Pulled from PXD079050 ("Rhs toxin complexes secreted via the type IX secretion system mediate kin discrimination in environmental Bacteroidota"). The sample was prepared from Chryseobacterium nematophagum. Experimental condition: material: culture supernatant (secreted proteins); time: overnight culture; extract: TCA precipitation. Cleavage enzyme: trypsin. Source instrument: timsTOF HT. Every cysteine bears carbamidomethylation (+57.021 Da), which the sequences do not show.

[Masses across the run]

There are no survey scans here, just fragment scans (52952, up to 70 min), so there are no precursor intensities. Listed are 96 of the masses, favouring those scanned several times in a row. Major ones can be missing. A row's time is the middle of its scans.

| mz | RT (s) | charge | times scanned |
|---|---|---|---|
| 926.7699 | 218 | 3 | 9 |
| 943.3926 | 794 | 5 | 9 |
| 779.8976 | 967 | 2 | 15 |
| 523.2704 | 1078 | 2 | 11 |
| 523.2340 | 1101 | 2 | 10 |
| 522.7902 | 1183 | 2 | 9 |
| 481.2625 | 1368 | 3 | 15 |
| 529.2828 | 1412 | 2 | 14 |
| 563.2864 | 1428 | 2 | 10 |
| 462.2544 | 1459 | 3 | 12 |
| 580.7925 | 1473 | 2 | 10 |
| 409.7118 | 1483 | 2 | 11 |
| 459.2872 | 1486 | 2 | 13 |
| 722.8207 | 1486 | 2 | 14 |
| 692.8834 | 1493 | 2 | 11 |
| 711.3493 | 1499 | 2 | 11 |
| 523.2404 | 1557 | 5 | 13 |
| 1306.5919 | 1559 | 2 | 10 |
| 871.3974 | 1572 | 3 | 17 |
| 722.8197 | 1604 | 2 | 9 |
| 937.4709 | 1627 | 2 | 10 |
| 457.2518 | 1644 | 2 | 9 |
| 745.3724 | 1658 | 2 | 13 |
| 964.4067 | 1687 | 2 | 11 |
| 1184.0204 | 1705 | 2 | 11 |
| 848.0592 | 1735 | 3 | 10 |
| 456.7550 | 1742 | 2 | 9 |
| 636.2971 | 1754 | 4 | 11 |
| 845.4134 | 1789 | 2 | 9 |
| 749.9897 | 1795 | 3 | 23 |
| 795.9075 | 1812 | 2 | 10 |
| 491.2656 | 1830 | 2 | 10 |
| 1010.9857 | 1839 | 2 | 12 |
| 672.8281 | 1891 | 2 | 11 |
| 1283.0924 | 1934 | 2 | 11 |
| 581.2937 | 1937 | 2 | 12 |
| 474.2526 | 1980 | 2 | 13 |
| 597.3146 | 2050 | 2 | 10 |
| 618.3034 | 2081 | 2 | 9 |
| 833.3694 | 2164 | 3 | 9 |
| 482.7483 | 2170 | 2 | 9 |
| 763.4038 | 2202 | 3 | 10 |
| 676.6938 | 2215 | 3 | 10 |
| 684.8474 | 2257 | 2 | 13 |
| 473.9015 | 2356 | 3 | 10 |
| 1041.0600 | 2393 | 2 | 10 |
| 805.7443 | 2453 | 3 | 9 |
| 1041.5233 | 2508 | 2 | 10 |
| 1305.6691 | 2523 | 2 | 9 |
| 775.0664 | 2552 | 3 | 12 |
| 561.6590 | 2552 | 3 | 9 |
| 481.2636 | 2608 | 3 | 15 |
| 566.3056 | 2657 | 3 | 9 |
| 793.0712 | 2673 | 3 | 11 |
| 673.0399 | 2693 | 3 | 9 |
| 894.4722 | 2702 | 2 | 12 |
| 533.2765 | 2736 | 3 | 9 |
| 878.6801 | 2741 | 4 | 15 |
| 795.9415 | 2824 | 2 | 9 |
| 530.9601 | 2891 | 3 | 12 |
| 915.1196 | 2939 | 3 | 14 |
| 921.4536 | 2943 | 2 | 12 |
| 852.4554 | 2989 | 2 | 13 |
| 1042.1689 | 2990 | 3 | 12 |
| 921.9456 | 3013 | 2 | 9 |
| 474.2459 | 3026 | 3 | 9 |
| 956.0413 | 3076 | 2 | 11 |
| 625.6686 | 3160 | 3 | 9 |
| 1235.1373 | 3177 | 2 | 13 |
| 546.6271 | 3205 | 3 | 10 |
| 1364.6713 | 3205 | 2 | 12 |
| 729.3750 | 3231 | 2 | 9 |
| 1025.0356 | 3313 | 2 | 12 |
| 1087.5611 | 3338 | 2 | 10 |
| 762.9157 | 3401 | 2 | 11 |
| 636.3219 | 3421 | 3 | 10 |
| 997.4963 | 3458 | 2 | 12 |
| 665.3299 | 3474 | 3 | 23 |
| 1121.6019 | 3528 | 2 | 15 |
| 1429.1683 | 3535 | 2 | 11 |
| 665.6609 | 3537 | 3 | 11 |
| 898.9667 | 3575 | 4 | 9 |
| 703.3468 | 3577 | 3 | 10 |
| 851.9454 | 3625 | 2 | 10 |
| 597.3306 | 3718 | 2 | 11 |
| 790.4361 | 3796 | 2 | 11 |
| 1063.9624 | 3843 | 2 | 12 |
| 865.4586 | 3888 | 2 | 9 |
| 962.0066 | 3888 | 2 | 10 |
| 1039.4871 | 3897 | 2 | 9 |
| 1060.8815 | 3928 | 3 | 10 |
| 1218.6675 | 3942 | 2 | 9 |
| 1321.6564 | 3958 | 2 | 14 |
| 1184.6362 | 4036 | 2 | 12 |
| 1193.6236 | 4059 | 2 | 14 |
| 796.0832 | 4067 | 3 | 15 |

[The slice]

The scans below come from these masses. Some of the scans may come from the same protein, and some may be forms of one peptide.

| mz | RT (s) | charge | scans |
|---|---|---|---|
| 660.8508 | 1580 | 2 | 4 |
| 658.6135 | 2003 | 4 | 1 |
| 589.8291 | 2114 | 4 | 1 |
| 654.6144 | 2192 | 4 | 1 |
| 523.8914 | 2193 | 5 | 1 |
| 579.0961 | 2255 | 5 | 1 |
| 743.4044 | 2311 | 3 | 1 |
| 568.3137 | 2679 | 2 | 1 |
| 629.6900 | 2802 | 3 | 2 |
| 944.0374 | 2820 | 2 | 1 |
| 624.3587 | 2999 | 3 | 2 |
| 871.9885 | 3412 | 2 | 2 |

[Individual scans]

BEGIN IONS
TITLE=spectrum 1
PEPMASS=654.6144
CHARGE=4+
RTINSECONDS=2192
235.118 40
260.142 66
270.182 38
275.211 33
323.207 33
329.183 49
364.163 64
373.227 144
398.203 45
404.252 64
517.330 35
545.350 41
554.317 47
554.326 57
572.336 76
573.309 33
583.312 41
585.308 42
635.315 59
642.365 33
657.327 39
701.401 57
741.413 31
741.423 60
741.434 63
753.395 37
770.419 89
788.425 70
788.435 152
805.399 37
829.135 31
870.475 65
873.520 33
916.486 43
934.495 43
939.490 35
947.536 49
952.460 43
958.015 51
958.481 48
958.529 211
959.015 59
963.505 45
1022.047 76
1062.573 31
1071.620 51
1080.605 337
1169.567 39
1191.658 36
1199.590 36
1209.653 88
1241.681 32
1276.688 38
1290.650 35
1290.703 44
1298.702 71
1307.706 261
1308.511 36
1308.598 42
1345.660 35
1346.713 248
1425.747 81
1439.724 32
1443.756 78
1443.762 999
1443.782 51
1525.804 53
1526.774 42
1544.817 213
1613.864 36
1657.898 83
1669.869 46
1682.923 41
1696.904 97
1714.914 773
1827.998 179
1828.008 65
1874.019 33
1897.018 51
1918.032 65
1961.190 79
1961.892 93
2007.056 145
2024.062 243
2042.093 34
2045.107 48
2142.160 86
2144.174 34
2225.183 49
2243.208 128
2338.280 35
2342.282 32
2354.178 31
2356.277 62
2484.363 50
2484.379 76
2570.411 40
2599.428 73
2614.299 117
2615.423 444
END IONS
Peak assignments: internal-PH (235.12), b2 (260.14), y2 (275.21), internal-TVQ (329.18), internal-PHE (364.16), b3 (373.23), y3 (404.25), y4 (517.33), b6 (701.40), y6 (741.42), b7-H2O (770.42), b7 (788.44), y7 (870.48), y17++ (958.02), b9 (958.53), y18++ (1022.05), b10 (1071.62), y9 (1080.61), y10-H2O (1191.66), y10 (1209.65), y11 (1346.71), y12-H2O (1425.75), y12 (1443.76), y13-H2O (1526.77), y13 (1544.82), y14 (1657.90), y15-H2O (1696.90), y15 (1714.91), y16 (1828.00), y17-H2O (1897.02), y19 (2142.16), y20-H2O (2225.18), y20 (2243.21), y21-H2O (2338.28), y21 (2356.28), y22 (2484.38), precursor (2615.42)
Interpretation: MKITVQSIGLTPHEPLESHIEKK
Posterior probability: 99%
Alternatives: none close

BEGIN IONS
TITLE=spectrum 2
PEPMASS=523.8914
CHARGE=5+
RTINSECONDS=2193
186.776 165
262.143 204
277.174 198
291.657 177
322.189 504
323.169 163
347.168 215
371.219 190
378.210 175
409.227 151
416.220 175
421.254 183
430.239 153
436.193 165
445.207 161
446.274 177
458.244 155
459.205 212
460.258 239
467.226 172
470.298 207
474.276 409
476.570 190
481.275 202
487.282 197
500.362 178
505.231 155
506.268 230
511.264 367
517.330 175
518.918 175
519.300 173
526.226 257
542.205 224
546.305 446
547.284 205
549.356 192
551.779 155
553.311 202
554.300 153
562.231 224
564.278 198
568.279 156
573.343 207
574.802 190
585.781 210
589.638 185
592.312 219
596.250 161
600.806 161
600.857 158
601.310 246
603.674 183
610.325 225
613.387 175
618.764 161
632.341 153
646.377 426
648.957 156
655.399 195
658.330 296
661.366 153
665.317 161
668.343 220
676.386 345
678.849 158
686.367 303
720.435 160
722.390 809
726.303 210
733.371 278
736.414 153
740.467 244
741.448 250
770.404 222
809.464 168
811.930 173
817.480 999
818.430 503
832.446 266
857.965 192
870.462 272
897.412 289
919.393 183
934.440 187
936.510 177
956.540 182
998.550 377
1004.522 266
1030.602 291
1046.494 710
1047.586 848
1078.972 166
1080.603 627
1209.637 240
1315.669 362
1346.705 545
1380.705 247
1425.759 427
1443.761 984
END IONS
The same neutral mass as scan 1, in a different charge state and at about the same time. The peaks in common include scan 1's y4, y7, y9, y10, y11 and y12.
Peak assignments: y6++ (371.22), internal-LESH (467.23), b4 (474.28), y4 (517.33), y14+++ (553.31), internal-PLESH (564.28), b5 (573.34), y12++ (722.39), y15++ (857.97), y7 (870.46), y9 (1080.60), y10 (1209.64), y11 (1346.71), y12-H2O (1425.76), y12 (1443.76)
Interpretation: MKITVQSIGLTPHEPLESHIEKK
Posterior probability: 99%
Alternatives: none close

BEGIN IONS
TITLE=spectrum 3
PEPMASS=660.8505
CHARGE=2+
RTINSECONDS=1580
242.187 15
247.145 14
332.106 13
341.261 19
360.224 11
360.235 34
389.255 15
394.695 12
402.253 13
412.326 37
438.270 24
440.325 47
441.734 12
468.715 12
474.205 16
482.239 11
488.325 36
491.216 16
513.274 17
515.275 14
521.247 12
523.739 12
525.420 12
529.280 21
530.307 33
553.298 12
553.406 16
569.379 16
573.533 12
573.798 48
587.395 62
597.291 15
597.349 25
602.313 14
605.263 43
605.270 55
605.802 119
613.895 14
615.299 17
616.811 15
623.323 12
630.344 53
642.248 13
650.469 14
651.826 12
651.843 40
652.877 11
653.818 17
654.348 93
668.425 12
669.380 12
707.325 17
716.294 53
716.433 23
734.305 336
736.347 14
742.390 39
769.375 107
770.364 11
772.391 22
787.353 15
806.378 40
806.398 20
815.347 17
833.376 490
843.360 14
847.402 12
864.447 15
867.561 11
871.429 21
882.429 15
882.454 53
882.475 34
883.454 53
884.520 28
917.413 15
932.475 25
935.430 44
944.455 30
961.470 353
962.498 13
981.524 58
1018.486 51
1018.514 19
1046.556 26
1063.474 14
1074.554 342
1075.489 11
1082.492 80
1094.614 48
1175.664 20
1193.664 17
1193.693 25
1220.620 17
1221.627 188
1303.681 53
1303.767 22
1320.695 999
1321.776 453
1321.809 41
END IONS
Peak assignments: b2 (247.15), b3 (360.22), internal-FLK (389.26), b4 (488.33), y4 (491.22), b5-H2O (569.38), b10++ (573.80), b5 (587.40), y10-H2O++ (602.31), y5 (605.26), precursor-H2O++ (651.84), y6-H2O (716.29), b6 (716.43), y6 (734.31), y7 (833.38), y8-NH3 (944.46), y8 (961.47), y9 (1074.55), y10 (1221.63), precursor (1320.70)
Interpretation: VFLKVENNSDR
Posterior probability: 99%
Alternatives: none close

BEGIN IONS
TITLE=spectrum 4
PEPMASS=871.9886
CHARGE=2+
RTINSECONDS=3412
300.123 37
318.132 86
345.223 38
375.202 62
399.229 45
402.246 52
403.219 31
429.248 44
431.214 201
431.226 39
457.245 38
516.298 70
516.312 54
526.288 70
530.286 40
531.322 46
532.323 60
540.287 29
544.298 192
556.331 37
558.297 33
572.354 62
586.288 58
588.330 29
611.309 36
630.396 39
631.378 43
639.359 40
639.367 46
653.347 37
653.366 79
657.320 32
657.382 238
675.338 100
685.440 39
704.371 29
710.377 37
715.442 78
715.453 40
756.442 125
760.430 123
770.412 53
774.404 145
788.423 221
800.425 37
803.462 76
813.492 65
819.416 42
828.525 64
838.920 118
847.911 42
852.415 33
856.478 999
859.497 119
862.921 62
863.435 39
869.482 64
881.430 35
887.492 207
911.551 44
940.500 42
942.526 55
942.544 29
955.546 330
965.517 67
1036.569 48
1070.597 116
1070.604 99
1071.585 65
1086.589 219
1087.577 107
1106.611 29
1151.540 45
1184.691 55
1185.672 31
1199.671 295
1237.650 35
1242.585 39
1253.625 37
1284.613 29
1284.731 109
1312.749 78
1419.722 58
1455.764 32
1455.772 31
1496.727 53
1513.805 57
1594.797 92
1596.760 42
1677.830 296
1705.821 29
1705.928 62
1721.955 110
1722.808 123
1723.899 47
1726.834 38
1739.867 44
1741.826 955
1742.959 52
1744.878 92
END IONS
Peak assignments: b3 (318.13), a4 (403.22), b4 (431.21), b5-H2O (526.29), b5 (544.30), y5-NH3 (556.33), b6-H2O (639.37), b6 (657.38), a7 (760.43), b7-H2O (770.41), b7 (788.42), y8 (856.48), a8 (859.50), b8-H2O (869.48), b8 (887.49), y9 (955.55), y10 (1086.59), y11 (1199.67), y12 (1312.75), precursor (1742.96)
Interpretation: TSEIILMVPGEDIVVK
Posterior probability: 90%
Alternatives: none close
Another precursor seems to contribute: TQNLTIQEQLNIGIR, charge 2, m/z 870.99; its peaks: y3 (345.22), y5 (572.35), y6 (685.44), y7 (813.49), y9 (1070.60), y11 (1284.73)

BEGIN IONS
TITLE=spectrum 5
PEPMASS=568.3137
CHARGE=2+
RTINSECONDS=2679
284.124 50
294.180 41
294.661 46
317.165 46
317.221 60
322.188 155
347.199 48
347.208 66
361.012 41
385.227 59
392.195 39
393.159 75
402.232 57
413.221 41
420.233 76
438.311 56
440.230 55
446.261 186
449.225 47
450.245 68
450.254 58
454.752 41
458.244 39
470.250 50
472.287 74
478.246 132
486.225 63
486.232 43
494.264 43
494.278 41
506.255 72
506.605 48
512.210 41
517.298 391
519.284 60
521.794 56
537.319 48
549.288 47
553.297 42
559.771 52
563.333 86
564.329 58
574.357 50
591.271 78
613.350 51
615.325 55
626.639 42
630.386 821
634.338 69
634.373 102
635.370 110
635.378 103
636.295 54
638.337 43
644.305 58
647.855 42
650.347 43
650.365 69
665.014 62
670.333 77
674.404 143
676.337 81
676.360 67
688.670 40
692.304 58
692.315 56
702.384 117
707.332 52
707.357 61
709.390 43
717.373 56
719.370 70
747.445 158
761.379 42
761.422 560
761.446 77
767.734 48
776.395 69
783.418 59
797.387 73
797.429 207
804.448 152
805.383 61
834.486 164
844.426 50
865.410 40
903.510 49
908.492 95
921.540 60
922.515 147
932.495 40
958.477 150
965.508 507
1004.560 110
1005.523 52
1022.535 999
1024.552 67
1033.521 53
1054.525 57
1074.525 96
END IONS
Peak assignments: y3 (317.22), internal-GGFM (393.16), y4 (446.26), internal-GFMI (449.23), y8++ (454.75), y5 (517.30), y6-NH3 (613.35), y6 (630.39), y7 (761.42), y8 (908.49), y9 (965.51), y10 (1022.54)
Interpretation: IGGFMIAEVAK
Posterior probability: 99%
Alternatives: none close

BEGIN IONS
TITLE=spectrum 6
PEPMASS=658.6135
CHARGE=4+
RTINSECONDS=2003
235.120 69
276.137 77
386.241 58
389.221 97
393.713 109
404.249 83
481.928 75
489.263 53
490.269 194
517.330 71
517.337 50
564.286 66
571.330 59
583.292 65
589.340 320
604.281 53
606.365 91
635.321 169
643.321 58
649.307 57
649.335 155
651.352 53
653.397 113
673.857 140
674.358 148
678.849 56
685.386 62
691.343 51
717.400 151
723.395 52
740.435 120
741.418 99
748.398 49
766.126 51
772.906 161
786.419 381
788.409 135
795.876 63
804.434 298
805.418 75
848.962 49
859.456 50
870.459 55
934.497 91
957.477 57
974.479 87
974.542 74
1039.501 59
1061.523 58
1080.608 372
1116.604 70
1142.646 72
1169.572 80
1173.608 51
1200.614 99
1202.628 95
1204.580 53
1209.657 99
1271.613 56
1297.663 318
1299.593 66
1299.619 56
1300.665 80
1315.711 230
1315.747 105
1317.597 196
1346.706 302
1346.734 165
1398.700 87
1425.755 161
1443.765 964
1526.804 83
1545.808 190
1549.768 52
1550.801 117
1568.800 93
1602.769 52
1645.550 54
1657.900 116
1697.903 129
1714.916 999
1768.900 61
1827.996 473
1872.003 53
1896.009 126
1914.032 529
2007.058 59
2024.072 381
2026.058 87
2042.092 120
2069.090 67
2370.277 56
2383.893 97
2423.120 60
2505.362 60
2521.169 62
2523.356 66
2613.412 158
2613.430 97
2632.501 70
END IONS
Compared with scan 1, the neutral mass is about 16.00 Da heavier. Shared peaks include that scan's y7, y9, y10, y11, y12, y14, y15 and y16. Moved by the same mass: that scan's b2 to 276.14, b3 to 389.22, b6 to 717.40, b7 to 804.43, b9 to 974.54.
Peak assignments: internal-PH (235.12), b2 (276.14), y3-H2O (386.24), b3 (389.22), b7-H2O++ (393.71), y3 (404.25), y12+++ (481.93), b4 (490.27), y4 (517.34), b5-H2O (571.33), b5 (589.34), b6-CH4SO (653.40), y11++ (673.86), y11++ iso1 (674.36), b6 (717.40), b7-CH4SO (740.44), y6 (741.42), y20+++ (748.40), y13++ (772.91), b21+++ (786.42), b7 (804.43), y15-H2O++ (848.96), y7 (870.46), b9 (974.54), y9 (1080.61), y10 (1209.66), y11 (1346.71), y12-H2O (1425.76), y12 (1443.77), y13-H2O (1526.80), y14 (1657.90), y15-NH3 (1697.90), y15 (1714.92), y16 (1828.00), b18-CH4SO (1914.03), y18-NH3 (2026.06)
Interpretation: M[Oxidation]KITVQSIGLTPHEPLESHIEKK
Posterior probability: 99%
Alternatives: none close

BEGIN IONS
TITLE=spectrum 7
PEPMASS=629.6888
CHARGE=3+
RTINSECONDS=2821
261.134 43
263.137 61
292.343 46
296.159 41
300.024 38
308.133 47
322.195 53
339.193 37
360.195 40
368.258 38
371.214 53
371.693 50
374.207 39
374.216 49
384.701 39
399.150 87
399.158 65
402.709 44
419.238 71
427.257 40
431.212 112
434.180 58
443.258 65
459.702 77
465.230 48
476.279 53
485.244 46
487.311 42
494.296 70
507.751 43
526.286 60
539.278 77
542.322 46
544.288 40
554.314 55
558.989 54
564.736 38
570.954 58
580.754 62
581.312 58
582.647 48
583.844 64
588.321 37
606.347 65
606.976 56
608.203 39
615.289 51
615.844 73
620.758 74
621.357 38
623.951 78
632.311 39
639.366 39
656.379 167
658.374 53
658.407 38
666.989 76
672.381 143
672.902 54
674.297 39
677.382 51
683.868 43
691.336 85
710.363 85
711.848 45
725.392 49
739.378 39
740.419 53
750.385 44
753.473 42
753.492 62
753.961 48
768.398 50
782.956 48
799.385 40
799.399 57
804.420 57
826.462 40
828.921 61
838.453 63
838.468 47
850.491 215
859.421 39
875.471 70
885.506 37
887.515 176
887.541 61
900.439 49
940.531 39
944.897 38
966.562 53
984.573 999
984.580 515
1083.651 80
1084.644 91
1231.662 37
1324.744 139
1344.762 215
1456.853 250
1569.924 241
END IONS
Relative to scan 4, this peptide measures about 144.08 Da heavier. The peaks in common include that scan's b4 and b5. Moved by the same mass: scan 4's y12 to 1456.85 (y13 here).
Peak assignments: internal-LM[Oxidation]V (360.20), internal-ILM[Oxidation] (374.21), internal-PGED (399.15), internal-DIVV (427.26), b4 (431.21), b5-H2O (526.29), y10++ (542.32), b5 (544.29), y11-CH4SO++ (583.84), y11++ (615.84), b6-H2O (639.37), y12++ (672.38), b7-CH4SO (740.42), b7 (804.42), y8 (887.52), y9-H2O (966.56), y9 (984.57), y10 (1083.65), y13 (1456.85), y14 (1569.92)
Interpretation: TSEIILM[Oxidation]VPGEDIVVKK
Posterior probability: 90%
Alternatives: none close

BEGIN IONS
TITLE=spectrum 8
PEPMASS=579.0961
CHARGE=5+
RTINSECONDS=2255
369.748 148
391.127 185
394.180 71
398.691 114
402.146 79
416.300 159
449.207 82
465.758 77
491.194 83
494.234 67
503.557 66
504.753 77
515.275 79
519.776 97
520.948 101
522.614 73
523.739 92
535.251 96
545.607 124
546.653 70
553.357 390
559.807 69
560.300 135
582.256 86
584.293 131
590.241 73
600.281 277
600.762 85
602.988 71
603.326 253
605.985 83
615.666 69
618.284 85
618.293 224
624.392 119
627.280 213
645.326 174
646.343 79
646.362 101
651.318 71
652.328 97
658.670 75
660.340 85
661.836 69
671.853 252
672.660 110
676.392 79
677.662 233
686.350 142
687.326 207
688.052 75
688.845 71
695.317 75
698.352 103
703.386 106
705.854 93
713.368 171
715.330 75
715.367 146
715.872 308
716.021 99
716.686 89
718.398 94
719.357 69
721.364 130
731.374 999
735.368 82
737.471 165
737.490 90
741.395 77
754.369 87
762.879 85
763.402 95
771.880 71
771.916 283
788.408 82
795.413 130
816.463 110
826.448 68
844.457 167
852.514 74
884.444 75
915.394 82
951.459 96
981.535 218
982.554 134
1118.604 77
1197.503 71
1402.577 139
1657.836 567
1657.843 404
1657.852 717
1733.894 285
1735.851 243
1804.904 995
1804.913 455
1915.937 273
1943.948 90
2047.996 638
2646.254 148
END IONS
Peak assignments: internal-CET (391.13), y3 (416.30), y4 (553.36), y9++ (559.81), b5-H2O (600.28), y10++ (603.33), b5 (618.29), y5 (624.39), y16+++ (645.33), y11++ (671.85), a6 (703.39), b6-H2O (713.37), y12++ (715.37), b6 (731.37), y6 (737.47), y13-NH3++ (763.40), y13++ (771.92), a7 (816.46), b7-H2O (826.45), b7 (844.46), y7 (852.51), y8 (981.54), y9 (1118.60), y14 (1657.84), y15 (1804.91), y16-H2O (1915.94), y17 (2048.00), y22-H2O (2646.25)
Interpretation: KVCETLINEFDLSHSHEDIAHIKR
Posterior probability: 99%
Alternatives: none close

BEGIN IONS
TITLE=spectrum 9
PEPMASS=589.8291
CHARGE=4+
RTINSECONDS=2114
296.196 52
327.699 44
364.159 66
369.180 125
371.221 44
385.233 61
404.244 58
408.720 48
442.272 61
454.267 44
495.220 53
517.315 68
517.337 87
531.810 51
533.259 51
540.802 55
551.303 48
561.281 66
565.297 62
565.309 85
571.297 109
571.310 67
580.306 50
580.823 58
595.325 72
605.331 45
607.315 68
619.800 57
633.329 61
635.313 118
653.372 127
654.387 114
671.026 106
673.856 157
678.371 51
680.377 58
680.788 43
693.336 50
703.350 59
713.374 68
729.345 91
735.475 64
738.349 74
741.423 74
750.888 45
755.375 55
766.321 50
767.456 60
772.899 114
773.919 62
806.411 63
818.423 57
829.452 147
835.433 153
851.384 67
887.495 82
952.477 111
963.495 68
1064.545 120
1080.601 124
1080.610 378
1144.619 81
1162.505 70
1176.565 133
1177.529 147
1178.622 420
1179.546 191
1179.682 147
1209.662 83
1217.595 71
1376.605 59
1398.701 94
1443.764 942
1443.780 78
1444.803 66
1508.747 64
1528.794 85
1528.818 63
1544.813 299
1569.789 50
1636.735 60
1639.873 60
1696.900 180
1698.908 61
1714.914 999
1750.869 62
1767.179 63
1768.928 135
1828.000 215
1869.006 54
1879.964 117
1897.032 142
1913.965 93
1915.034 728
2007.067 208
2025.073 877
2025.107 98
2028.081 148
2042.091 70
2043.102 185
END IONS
Against scan 2, this peptide measures about 259.13 Da lighter. Recurring here: that scan's y4, y6++, y9, y10 and y12.
Peak assignments: b3-H2O (296.20), y5++ (327.70), y6++ (371.22), y3 (404.24), b4 (442.27), y4 (517.34), y9-H2O++ (531.81), y9++ (540.80), y10++ (605.33), y5 (654.39), y11++ (673.86), b13-H2O++ (678.37), y12-H2O++ (713.37), y6 (741.42), y13++ (772.90), y14++ (829.45), y9 (1080.60), y10 (1209.66), y12 (1443.76), y13 (1544.81), y14-H2O (1639.87), y15-H2O (1696.90), y15 (1714.91), y16 (1828.00), y17-H2O (1897.03), y17 (1915.03), y18-H2O (2025.07), y18 (2043.10)
Interpretation: ITVQSIGLTPHEPLESHIEKK
Posterior probability: 99%
Alternatives: none close

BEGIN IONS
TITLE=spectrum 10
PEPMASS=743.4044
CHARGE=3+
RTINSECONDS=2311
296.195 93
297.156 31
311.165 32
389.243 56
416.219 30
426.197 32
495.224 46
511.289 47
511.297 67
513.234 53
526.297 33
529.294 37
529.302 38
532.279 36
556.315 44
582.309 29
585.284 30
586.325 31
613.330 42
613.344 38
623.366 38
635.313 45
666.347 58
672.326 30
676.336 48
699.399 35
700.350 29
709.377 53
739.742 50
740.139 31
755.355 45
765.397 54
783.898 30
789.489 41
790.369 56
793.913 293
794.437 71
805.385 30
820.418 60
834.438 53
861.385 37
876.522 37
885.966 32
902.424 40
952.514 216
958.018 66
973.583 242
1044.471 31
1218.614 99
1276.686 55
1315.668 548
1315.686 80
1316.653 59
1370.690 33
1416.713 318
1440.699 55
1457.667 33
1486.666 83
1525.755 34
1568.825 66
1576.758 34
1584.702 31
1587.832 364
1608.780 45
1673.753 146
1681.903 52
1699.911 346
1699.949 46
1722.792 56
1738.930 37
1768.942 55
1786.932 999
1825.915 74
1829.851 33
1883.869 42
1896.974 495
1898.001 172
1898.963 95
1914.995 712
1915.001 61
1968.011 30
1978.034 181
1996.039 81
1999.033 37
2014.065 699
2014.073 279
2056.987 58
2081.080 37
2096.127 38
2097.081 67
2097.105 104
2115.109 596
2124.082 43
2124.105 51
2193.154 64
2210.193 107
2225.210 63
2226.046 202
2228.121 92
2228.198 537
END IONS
Against scan 9, this peptide measures about 128.10 Da lighter. Shifted by that mass: that scan's y4 to 389.24 (y3 here), y5 to 526.30 (y4 here), y6 to 613.33 (y5 here), y9 to 952.51 (y8 here), y12 to 1315.67 (y11 here).
Peak assignments: b3-H2O (296.20), y3 (389.24), b5-H2O (511.29), y4 (526.30), b5 (529.29), y9-H2O++ (532.28), y5 (613.33), b7 (699.40), y12-NH3++ (700.35), y13++ (765.40), y14++ (793.91), y8 (952.51), y10 (1218.61), b12 (1276.69), y11 (1315.67), y12 (1416.71), y14-H2O (1568.83), y15-H2O (1681.90), y15 (1699.91), y16-H2O (1768.94), y16 (1786.93), y17-H2O (1896.97), y17 (1915.00), y18-H2O (1996.04), y18 (2014.07), y19-H2O (2097.11), y19 (2115.11), precursor (2228.20)
Interpretation: ITVQSIGLTPHEPLESHIEK
Posterior probability: 99%
Alternatives: none close

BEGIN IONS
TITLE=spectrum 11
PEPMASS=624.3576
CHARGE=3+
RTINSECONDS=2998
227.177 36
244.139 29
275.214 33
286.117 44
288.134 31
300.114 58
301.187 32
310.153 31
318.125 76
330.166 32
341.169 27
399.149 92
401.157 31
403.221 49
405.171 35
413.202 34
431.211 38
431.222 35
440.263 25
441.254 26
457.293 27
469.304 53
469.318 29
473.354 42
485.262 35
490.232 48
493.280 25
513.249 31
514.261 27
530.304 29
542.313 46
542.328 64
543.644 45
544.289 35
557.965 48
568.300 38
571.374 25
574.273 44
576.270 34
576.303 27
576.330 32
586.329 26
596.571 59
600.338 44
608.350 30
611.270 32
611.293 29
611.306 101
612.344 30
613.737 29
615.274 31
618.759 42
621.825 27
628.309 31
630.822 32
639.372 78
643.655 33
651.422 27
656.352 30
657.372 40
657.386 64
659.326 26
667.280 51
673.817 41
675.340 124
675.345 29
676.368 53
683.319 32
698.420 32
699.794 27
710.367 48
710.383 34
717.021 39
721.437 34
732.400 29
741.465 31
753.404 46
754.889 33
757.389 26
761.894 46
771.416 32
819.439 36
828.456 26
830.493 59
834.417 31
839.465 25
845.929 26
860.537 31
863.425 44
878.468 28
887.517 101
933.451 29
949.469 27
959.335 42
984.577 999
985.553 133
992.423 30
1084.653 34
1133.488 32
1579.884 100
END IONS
Compared with scan 7, the neutral mass is about 15.99 Da lighter. The peaks in common include scan 7's b4, b5, y8, y9 and y10++.
Peak assignments: b3-H2O (300.11), b3 (318.13), internal-SEI (330.17), internal-PGED (399.15), b4-H2O (413.20), b4 (431.21), internal-LMVP (441.25), internal-EIIL (469.30), y4 (473.35), y10++ (542.33), b5 (544.29), internal-PGEDIV (611.31), b6-H2O (639.37), b6 (657.39), y7 (830.49), y8 (887.52), y9 (984.58)
Interpretation: TSEIILMVPGEDIVVKK
Posterior probability: 99%
Alternatives: none close

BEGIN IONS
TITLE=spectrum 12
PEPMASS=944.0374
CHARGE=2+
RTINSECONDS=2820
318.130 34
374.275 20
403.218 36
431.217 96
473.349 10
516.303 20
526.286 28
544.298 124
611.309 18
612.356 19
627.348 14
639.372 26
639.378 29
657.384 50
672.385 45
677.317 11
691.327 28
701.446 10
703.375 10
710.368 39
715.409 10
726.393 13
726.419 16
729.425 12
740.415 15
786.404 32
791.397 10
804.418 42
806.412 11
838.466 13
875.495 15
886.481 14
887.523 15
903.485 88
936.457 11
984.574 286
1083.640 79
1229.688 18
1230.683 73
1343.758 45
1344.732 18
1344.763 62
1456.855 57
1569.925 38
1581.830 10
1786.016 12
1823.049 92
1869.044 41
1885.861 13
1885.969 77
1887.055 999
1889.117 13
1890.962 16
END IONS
The same neutral mass as scan 7, in a different charge state and at about the same time. The peaks in common include that scan's b5, b7, y8, y9, y10, y12++, y13 and y14.
Peak assignments: b3 (318.13), y3 (374.28), a4 (403.22), b4 (431.22), y4 (473.35), a5 (516.30), b5-H2O (526.29), b5 (544.30), internal-PGEDIV (611.31), b6-H2O (639.37), b6 (657.38), y12++ (672.39), y6 (701.45), b7-CH4SO (740.42), b7-H2O (786.40), b7 (804.42), a8 (875.50), y8 (887.52), b8 (903.49), y9 (984.57), y10 (1083.64), y11 (1230.68), y12 (1343.76), y12 iso1 (1344.76), y13 (1456.86), y14 (1569.93), y16 (1786.02), precursor (1887.06)
Interpretation: TSEIILM[Oxidation]VPGEDIVVKK
Posterior probability: 99%
Alternatives: none close

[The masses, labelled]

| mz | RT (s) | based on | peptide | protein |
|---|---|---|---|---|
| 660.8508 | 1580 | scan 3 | VFLKVENNSDR | Ribosome-associated translation inhibitor RaiA (A0A3M7L9B3) |
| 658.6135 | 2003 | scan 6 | M[Oxidation]KITVQSIGLTPHEPLESHIEKK | Ribosome-associated translation inhibitor RaiA (A0A3M7L9B3) |
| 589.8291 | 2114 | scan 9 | ITVQSIGLTPHEPLESHIEKK | Ribosome-associated translation inhibitor RaiA (A0A3M7L9B3) |
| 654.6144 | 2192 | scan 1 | MKITVQSIGLTPHEPLESHIEKK | Ribosome-associated translation inhibitor RaiA (A0A3M7L9B3) |
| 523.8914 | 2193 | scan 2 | MKITVQSIGLTPHEPLESHIEKK | Ribosome-associated translation inhibitor RaiA (A0A3M7L9B3) |
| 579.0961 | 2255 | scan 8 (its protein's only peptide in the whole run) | KVCETLINEFDLSHSHEDIAHIKR | HAD family phosphatase (A0A3M7TFR5) (rests on one peptide) |
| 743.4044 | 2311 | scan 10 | ITVQSIGLTPHEPLESHIEK | Ribosome-associated translation inhibitor RaiA (A0A3M7L9B3) |
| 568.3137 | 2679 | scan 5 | IGGFMIAEVAK | M42 family peptidase (A0A3M7LAS8) |
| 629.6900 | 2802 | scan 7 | TSEIILM[Oxidation]VPGEDIVVKK | Ribosome-associated translation inhibitor RaiA (A0A3M7L9B3) |
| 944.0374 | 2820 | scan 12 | TSEIILM[Oxidation]VPGEDIVVKK | Ribosome-associated translation inhibitor RaiA (A0A3M7L9B3) |
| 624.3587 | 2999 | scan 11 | TSEIILMVPGEDIVVKK | Ribosome-associated translation inhibitor RaiA (A0A3M7L9B3) |
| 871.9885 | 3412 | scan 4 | TSEIILMVPGEDIVVK | Ribosome-associated translation inhibitor RaiA (A0A3M7L9B3) |

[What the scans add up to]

- Scans 1, 2, 3, 4, 6, 7, 9, 10, 11 and 12: 6 peptides of Ribosome-associated translation inhibitor RaiA (D1631_17150, A0A3M7L9B3). These scans cover residues 1-23, 39-49 and 53-69 of its 96 residues.